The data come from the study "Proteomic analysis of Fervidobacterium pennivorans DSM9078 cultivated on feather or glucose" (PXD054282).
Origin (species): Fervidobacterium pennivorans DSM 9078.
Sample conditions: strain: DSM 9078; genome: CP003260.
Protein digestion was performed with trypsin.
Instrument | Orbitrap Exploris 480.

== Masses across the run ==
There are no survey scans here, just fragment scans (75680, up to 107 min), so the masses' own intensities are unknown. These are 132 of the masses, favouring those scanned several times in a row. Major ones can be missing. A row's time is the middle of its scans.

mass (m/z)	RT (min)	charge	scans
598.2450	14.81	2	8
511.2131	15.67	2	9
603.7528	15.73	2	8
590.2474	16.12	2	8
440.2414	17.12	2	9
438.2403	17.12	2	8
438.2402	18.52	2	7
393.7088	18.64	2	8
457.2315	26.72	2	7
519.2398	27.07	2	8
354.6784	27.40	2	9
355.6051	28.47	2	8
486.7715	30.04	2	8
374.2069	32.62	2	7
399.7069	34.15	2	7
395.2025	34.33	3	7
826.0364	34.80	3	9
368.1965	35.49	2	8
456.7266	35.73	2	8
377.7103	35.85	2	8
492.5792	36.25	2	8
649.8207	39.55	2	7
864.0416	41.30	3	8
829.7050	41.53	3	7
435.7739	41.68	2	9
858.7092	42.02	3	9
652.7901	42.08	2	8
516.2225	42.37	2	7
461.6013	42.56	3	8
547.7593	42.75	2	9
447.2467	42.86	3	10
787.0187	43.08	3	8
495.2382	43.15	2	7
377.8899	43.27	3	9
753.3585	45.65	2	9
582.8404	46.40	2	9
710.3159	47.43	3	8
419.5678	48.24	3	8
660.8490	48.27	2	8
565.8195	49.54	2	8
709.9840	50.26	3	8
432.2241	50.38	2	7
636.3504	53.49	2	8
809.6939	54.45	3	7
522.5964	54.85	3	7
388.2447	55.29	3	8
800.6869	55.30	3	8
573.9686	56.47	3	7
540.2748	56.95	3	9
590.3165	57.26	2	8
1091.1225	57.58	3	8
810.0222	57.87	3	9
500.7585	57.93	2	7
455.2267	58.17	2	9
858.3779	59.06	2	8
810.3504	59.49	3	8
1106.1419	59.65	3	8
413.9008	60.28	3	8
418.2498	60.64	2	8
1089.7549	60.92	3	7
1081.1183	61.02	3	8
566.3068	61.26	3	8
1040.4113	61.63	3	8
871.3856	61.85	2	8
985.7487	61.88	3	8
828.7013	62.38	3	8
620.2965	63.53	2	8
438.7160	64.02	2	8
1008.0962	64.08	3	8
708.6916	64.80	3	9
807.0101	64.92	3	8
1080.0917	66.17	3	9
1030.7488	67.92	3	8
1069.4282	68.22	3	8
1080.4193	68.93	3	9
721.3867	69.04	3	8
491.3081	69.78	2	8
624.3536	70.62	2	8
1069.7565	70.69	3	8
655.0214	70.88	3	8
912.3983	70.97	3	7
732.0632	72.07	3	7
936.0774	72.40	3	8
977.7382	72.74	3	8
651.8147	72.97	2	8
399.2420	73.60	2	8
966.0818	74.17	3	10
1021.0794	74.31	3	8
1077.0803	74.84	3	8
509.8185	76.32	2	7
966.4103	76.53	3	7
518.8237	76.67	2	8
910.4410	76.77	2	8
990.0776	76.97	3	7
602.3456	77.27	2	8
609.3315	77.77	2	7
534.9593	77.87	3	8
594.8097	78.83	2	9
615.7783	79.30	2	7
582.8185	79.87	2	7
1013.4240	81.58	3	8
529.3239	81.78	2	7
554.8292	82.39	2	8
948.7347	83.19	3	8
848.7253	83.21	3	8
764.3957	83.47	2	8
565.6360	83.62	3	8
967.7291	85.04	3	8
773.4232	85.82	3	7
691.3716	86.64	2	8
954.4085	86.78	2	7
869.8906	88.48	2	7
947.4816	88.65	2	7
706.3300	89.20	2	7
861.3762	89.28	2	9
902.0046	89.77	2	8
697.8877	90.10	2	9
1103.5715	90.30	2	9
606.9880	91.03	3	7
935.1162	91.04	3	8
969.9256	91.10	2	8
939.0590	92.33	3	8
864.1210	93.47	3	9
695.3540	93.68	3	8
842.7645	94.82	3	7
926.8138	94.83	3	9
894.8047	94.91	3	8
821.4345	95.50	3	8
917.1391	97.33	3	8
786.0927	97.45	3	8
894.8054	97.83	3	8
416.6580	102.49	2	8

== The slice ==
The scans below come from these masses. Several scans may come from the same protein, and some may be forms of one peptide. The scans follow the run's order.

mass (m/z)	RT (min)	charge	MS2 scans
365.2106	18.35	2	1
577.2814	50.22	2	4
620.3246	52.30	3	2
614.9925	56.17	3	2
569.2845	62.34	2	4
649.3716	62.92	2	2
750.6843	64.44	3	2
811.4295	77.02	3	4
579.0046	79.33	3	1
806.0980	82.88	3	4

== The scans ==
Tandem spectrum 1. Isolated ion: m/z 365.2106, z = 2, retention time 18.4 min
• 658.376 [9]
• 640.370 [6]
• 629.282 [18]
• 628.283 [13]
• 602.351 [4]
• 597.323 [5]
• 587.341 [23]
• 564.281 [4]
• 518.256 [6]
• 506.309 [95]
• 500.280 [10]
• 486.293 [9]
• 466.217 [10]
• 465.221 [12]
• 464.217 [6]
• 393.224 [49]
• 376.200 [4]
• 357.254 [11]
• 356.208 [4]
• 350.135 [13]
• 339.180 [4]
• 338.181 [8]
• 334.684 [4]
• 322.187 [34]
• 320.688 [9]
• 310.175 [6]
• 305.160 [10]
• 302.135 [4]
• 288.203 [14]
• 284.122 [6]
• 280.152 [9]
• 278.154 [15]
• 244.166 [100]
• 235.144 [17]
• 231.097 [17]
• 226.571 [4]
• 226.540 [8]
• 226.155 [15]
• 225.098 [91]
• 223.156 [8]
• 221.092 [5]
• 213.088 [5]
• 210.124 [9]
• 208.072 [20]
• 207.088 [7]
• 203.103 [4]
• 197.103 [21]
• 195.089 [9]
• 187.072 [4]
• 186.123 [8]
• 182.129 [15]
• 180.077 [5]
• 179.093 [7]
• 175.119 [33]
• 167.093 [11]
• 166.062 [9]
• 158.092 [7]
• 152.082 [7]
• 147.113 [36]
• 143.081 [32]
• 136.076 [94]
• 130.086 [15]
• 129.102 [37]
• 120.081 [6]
Shortlist:
#1 AATEIPK | confident
Assignments:
y1-H2O 129.102
y1-NH3 130.086
b2 143.081
y1 147.113
y2-H2O 226.155
y2 244.166
internal-ATE-H2O 284.122
internal-ATE 302.135
y6-H2O++ 320.688
precursor-H2O++ 356.208
y3 357.254
y4 486.293
y5 587.341
y6-H2O 640.370
y6 658.376

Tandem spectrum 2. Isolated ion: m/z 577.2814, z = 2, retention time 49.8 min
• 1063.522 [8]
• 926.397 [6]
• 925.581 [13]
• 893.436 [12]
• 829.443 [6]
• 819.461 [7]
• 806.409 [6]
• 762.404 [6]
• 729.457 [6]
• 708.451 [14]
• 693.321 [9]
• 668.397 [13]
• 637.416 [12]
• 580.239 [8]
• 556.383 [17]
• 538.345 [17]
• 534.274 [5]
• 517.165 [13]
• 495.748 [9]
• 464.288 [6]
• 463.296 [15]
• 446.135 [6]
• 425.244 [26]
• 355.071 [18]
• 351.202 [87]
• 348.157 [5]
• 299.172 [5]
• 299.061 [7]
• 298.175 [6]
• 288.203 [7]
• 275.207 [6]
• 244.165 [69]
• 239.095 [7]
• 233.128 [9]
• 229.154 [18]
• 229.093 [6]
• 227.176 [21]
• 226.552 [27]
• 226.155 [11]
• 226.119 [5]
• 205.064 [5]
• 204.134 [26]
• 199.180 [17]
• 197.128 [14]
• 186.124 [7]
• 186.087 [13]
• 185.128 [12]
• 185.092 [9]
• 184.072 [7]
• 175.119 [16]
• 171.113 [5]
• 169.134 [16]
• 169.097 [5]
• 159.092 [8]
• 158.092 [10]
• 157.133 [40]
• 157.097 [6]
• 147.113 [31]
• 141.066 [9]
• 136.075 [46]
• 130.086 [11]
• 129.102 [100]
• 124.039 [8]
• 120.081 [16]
Shortlist:
#1 YPSLLGM[Oxidation]NKD | fairly confident
Assignments:
Y immonium 136.075
a2 233.128
b3 348.157
y9++ 495.748
y5 580.239
y6 693.321
y7 806.409
y8-CH4SO 829.443
y8 893.436

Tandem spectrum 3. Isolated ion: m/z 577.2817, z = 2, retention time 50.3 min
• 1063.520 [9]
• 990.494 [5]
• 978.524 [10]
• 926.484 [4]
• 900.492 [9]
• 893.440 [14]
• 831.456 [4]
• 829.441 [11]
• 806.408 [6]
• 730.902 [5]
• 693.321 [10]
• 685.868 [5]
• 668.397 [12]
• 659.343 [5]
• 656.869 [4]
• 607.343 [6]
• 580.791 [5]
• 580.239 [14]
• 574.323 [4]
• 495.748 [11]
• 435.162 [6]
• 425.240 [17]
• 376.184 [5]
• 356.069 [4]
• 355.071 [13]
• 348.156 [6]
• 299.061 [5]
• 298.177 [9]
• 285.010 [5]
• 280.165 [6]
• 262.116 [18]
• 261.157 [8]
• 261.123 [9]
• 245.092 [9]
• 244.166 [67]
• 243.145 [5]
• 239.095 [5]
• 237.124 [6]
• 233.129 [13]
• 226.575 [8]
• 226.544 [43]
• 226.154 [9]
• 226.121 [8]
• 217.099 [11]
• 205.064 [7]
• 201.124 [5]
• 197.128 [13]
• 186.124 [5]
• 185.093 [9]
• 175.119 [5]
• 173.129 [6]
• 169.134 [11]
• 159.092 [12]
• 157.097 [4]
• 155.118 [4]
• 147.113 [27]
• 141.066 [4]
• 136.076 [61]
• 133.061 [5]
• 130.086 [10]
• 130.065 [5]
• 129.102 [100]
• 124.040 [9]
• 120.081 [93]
Same precursor as scan 2. The peaks in common include that scan's b3, y5, y6, y7, y8 and y9++.
Shortlist:
#1 YPSLLGM[Oxidation]NKD | fairly confident
Assignments:
Y immonium 136.076
a2 233.129
b2 261.123
b3 348.156
y3 376.184
y9++ 495.748
b5 574.323
y5 580.239
y6 693.321
y7 806.408
y8-CH4SO 829.441
y8 893.440
y9 990.494

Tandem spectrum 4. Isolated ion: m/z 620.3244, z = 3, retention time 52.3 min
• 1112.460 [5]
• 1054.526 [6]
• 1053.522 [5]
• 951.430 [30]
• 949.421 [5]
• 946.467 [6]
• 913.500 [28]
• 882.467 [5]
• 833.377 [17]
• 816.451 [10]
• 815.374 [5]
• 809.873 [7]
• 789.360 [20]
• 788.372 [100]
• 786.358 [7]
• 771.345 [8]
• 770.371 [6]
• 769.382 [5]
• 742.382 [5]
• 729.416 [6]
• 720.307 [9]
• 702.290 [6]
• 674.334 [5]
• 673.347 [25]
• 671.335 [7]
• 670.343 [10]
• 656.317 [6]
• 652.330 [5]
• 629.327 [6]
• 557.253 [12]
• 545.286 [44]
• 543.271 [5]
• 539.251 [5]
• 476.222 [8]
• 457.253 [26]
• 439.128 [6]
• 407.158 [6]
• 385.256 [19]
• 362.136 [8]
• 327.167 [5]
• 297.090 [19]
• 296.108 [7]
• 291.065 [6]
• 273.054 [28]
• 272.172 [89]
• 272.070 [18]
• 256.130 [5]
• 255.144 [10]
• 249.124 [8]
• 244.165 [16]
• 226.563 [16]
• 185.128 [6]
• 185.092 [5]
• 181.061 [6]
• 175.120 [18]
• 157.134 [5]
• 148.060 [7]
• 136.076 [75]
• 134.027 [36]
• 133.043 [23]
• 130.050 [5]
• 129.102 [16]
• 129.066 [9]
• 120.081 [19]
Shortlist:
#1 GM[Oxidation]NKDGTLIPSAATEIPK | fairly confident
Assignments:
y1-H2O 129.102
y2 244.165
y9++ 457.253
b7-H2O 702.290
b7 720.307
y7 729.416
b8-CH4SO 769.382
b8-H2O 815.374
y8 816.451
b8 833.377
b9-CH4SO 882.467
y9 913.500
b9 946.467

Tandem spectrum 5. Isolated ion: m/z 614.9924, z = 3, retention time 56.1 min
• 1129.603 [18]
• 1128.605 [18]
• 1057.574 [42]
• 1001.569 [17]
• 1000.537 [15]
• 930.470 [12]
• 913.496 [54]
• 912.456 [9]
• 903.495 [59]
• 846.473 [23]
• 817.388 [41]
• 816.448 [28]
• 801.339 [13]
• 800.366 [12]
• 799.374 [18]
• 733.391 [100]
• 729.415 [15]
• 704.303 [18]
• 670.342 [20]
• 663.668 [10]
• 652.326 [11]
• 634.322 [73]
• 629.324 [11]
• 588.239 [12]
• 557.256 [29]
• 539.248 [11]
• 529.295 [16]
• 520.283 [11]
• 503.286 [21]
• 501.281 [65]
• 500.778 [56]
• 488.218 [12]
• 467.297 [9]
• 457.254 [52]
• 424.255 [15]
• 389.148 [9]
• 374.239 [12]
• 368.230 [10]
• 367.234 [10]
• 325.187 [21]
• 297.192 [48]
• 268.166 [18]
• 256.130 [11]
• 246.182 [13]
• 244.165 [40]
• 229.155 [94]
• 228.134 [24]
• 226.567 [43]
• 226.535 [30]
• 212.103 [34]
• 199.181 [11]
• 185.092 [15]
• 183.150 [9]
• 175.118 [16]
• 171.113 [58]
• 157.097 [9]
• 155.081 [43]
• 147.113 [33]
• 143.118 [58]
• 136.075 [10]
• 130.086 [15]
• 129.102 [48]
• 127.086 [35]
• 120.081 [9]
Against scan 4, this peptide measures about 16.00 Da lighter. The peaks in common include that scan's y2, y7, y8, y9 and y9++. Shifted by that mass: scan 4's b7 to 704.303, b8 to 817.388, b9 to 930.470.
Shortlist:
#1 GMNKDGTLIPSAATEIPK | fairly confident
Assignments:
y1-H2O 129.102
y1-NH3 130.086
y1 147.113
y2 244.165
internal-PSA 256.130
y9++ 457.254
internal-PSAATE 557.256
b14-H2O++ 670.342
b7 704.303
y7 729.415
b8-H2O 799.374
b8-NH3 800.366
y8 816.448
b8 817.388
b9-H2O 912.456
y9 913.496
b9 930.470

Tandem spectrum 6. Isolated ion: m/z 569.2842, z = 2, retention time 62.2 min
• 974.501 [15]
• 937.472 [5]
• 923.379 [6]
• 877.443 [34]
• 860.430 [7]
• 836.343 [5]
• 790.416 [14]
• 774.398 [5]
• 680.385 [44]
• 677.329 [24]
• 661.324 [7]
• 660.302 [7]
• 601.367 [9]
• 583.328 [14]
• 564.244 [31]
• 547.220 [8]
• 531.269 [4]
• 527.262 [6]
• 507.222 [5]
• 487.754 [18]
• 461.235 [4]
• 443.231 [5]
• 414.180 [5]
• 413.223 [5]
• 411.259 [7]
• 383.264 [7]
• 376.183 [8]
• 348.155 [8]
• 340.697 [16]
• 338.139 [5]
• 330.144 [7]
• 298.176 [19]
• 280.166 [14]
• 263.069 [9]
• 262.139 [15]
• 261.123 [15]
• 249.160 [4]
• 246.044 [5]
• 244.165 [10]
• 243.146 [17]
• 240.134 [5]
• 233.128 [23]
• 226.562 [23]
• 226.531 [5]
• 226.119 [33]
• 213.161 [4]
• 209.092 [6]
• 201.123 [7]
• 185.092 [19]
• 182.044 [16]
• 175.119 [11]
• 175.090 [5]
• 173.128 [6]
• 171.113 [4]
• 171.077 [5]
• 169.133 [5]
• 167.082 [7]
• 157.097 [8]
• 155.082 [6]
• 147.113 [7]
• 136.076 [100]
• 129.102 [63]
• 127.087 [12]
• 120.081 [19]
Against scan 2, the neutral mass is about 15.99 Da lighter. Recurring here: scan 2's b3. Moved by the same mass, divided by the ion's charge: that scan's y5 to 564.244, y6 to 677.329, y7 to 790.416, y8 to 877.443, y9++ to 487.754.
Shortlist:
#1 YPSLLGMNKD | confident
Assignments:
Y immonium 136.076
internal-PS-CO 157.097
internal-PS-H2O 167.082
internal-LG 171.113
internal-SL-CO 173.128
internal-PS 185.092
internal-SL 201.123
a2 233.128
internal-NK 243.146
b2 261.123
y2 262.139
internal-PSL-H2O 280.166
internal-PSL 298.176
b3-H2O 330.144
b3 348.155
y3 376.183
internal-PSLL 411.259
b4-H2O 443.231
b4 461.235
y9++ 487.754
y4 507.222
y5-NH3 547.220
y5 564.244
y6-NH3 660.302
y6 677.329
y7 790.416
y8 877.443
y9 974.501

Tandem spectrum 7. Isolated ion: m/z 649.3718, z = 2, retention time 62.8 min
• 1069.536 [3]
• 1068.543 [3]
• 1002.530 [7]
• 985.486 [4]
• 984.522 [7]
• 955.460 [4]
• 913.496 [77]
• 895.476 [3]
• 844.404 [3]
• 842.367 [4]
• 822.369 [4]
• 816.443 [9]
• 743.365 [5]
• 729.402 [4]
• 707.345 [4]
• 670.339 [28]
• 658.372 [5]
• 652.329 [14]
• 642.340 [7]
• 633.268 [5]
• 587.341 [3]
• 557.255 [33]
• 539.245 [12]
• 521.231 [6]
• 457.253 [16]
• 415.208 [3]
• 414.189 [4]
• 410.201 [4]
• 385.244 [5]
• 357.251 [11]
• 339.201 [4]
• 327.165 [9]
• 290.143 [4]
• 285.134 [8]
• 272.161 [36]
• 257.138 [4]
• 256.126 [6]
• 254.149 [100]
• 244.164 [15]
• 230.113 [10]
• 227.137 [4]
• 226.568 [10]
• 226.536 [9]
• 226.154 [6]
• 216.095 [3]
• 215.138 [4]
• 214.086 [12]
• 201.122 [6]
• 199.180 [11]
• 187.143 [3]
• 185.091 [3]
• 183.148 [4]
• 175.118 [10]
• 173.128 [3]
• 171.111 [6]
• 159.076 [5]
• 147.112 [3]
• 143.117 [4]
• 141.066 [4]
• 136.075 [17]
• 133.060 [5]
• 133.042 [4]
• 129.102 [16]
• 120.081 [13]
Compared with scan 5, the neutral mass is about 545.23 Da lighter. Shared peaks include scan 5's y1, y2, y7, y8, y9 and y9++. Moved by the same mass: that scan's b7 to 159.076 (b2 here), b8 to 272.161 (b3 here), b9 to 385.244 (b4 here).
Shortlist:
#1 GTLIPSAATEIPK | confident
Assignments:
y1-H2O 129.102
b2-H2O 141.066
y1 147.112
b2 159.076
internal-PS 185.091
internal-TL-CO 187.143
internal-TL 215.138
y2-H2O 226.154
y2-NH3 227.137
internal-SAA 230.113
y2 244.164
b3-H2O 254.149
internal-PSA 256.126
b3 272.161
internal-PSAA 327.165
y3 357.251
b4 385.244
y9++ 457.253
internal-PSAATE 557.255
y5 587.341
y6 658.372
y7 729.402
y8 816.443
y9-H2O 895.476
y9 913.496

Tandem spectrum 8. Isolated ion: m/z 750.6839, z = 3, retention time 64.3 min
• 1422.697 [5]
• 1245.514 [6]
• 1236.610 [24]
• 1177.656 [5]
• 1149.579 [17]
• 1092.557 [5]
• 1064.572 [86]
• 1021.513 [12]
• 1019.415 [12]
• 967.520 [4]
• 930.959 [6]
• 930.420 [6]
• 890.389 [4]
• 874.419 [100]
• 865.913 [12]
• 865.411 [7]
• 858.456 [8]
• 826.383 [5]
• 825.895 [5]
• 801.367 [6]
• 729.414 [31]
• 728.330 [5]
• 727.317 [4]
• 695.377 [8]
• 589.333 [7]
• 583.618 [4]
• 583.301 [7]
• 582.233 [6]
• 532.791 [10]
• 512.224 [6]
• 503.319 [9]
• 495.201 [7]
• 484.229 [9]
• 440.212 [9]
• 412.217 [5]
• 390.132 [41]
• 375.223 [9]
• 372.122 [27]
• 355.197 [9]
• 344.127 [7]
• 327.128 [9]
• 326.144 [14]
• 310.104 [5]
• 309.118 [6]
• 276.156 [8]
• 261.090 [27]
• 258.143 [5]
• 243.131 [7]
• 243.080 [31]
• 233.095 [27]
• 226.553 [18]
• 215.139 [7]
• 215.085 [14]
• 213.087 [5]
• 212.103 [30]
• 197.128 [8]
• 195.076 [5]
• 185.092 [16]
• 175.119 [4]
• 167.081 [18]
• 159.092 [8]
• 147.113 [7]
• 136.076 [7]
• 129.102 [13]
Shortlist:
#1 EMEIPGGNWSGAYEPEKVEK | confident
Assignments:
y1-H2O 129.102
Y immonium 136.076
y1 147.113
W immonium 159.092
internal-PGG 212.103
a2 233.095
b2-H2O 243.080
y2-H2O 258.143
b2 261.090
y2 276.156
internal-PGGN 326.144
internal-PEK 355.197
b3-H2O 372.122
y3 375.223
b3 390.132
y4 503.319
internal-PGGNW 512.224
y6 729.414
y15++ 825.895
y7 858.456
y16-H2O++ 865.411
y16-H2O++ isotope 865.913
y16++ 874.419
y17++ 930.959
y8 1021.513
y9 1092.557
y10 1149.579
y11 1236.610
y12 1422.697

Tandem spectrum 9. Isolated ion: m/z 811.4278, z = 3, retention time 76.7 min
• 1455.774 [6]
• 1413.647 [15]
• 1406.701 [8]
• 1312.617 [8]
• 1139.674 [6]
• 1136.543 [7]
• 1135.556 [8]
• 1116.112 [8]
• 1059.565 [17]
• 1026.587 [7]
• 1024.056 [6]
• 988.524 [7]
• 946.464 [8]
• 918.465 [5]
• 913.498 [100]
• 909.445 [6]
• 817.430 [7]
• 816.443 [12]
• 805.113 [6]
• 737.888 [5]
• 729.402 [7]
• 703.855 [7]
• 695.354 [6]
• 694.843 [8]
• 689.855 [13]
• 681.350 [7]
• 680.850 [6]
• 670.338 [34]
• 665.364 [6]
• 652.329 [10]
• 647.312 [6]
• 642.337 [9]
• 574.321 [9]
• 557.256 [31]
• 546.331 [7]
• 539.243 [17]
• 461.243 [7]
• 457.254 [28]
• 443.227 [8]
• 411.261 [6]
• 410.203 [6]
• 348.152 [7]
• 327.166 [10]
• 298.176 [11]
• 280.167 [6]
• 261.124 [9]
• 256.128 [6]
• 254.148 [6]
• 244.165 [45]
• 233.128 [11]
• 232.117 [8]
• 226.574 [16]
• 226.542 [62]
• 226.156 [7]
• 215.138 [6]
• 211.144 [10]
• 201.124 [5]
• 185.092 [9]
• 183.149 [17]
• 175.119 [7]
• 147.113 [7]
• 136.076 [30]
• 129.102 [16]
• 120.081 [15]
Compared with scan 4, the neutral mass is about 573.31 Da heavier. Shared peaks include that scan's y2, y7, y8, y9 and y9++. Moved by the same mass: scan 4's b8 to 1406.701 (b13 here).
Shortlist:
#1 YPSLLGM[Oxidation]NKDGTLIPSAATEIPK | confident
Assignments:
y1-H2O 129.102
Y immonium 136.076
y1 147.113
internal-IP-CO 183.149
internal-PS 185.092
internal-SL 201.124
internal-IP 211.144
internal-TL 215.138
y2-H2O 226.156
a2 233.128
y2 244.165
internal-PSA 256.128
b2 261.124
internal-PSL-H2O 280.167
internal-PSL 298.176
internal-PSAA 327.166
b3 348.152
internal-PSLL 411.261
b4-H2O 443.227
y9++ 457.254
b4 461.243
a5 546.331
internal-PSAATE 557.256
b5 574.321
b12++ 647.312
b13-H2O++ 694.843
b13++ 703.855
y7 729.402
y8 816.443
y9 913.498
y10 1026.587
b10 1135.556
y11 1139.674
b13 1406.701

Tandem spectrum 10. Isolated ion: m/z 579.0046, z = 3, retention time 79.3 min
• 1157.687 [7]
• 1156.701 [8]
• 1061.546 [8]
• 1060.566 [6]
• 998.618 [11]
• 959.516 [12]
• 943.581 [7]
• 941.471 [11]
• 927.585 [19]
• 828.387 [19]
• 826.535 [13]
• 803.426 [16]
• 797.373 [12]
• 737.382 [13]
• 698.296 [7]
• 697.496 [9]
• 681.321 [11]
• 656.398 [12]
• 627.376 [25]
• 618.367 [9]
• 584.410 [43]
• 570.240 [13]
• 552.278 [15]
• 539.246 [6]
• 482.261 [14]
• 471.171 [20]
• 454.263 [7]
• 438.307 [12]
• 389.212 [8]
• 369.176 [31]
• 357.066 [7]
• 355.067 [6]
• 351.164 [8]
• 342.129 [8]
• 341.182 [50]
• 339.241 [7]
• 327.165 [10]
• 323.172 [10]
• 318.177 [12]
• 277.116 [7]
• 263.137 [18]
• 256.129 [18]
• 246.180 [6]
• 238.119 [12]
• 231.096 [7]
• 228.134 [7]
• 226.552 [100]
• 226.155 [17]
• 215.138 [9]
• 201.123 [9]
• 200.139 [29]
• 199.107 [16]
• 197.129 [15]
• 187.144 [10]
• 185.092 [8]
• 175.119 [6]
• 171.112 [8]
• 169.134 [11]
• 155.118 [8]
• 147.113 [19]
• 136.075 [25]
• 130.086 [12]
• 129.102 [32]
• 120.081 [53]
Shortlist:
#1 DGT[Dehydrated]LIPSAATEIPKLVK | tentative
#2 D[Dehydrated]GTLIPSAATEIPKLVK | doubtful
The fragments leave the site open.
Assignments (first sequence):
y1-H2O 129.102
y1-NH3 130.086
y1 147.113
internal-PSA-H2O 238.119
y2 246.180
internal-PSA 256.129
internal-PSAA 327.165
internal-IPK 339.241
a4 341.182
b4-H2O 351.164
b4 369.176
internal-PKLV 438.307
a5 454.263
b5 482.261
y5 584.410
y12-H2O++ 618.367
y12++ 627.376
y6 697.496
b8 737.382
y7 826.535
y8 927.585
y9 998.618
y11 1156.701

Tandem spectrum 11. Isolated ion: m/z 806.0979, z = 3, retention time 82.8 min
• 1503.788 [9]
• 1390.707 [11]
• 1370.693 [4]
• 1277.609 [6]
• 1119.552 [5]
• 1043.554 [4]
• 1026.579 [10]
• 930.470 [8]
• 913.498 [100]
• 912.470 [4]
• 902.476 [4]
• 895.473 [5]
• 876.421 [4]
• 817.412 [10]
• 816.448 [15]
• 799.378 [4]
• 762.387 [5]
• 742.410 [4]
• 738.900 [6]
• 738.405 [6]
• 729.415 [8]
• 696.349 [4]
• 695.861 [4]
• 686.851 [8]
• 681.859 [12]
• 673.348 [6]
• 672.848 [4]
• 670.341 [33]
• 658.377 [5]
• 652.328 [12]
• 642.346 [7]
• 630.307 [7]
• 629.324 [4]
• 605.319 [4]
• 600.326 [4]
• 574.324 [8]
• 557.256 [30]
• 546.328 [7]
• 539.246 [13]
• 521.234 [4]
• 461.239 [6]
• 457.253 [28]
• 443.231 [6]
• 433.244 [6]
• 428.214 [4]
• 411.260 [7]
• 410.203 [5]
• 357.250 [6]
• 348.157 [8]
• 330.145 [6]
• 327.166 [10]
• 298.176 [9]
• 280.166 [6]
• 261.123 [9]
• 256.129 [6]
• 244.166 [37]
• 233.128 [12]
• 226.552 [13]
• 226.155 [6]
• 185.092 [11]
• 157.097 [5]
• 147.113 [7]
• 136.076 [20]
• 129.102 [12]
Relative to scan 9, this peptide measures about 15.99 Da lighter. Recurring here: that scan's b5, y1, y2, y7, y8, y9, y9++ and y10. Moved by the same mass, divided by the ion's charge: that scan's b10 to 1119.552, b13 to 1390.707, b13++ to 695.861.
Shortlist:
#1 YPSLLGMNKDGTLIPSAATEIPK | confident
Assignments:
y1-H2O 129.102
Y immonium 136.076
y1 147.113
internal-PS-CO 157.097
internal-PS 185.092
y2-H2O 226.155
a2 233.128
y2 244.166
internal-PSA 256.129
b2 261.123
internal-PSL-H2O 280.166
internal-PSL 298.176
internal-PSAA 327.166
b3-H2O 330.145
b3 348.157
y3 357.250
internal-PSLL 411.260
internal-PSAAT 428.214
a4 433.244
b4-H2O 443.231
y9++ 457.253
b4 461.239
a5 546.328
internal-PSAATE 557.256
b5 574.324
b12-H2O++ 630.307
y6 658.377
b13-H2O++ 686.851
b13++ 695.861
y7 729.415
b7 762.387
y8 816.448
b8 876.421
y9 913.498
y10 1026.579
b10 1119.552
b12 1277.609
b13 1390.707
b14 1503.788

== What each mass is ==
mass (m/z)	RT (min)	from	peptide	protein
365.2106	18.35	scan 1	AATEIPK	ABC-type dipeptide transport system, periplasmic component (H9UDD8)
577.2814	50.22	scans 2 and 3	YPSLLGM[Oxidation]NKD	ABC-type dipeptide transport system, periplasmic component (H9UDD8)
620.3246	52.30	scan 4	GM[Oxidation]NKDGTLIPSAATEIPK	ABC-type dipeptide transport system, periplasmic component (H9UDD8)
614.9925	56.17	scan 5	GMNKDGTLIPSAATEIPK	ABC-type dipeptide transport system, periplasmic component (H9UDD8)
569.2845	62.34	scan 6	YPSLLGMNKD	ABC-type dipeptide transport system, periplasmic component (H9UDD8)
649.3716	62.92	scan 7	GTLIPSAATEIPK	ABC-type dipeptide transport system, periplasmic component (H9UDD8)
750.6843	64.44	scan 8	EMEIPGGNWSGAYEPEKVEK	ABC-type dipeptide transport system, periplasmic component (H9UDD8)
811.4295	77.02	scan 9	YPSLLGM[Oxidation]NKDGTLIPSAATEIPK	ABC-type dipeptide transport system, periplasmic component (H9UDD8)
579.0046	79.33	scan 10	DGT[Dehydrated]LIPSAATEIPKLVK (site uncertain)	ABC-type dipeptide transport system, periplasmic component (H9UDD8)
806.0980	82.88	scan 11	YPSLLGMNKDGTLIPSAATEIPK	ABC-type dipeptide transport system, periplasmic component (H9UDD8)

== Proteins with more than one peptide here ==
- Scans 1, 2, 3, 4, 5, 6, 7, 8, 9, 10 and 11: 7 peptides of ABC-type dipeptide transport system, periplasmic component (Ferpe_1462, H9UDD8). These scans cover residues 54-79 and 116-135 of its 604 residues.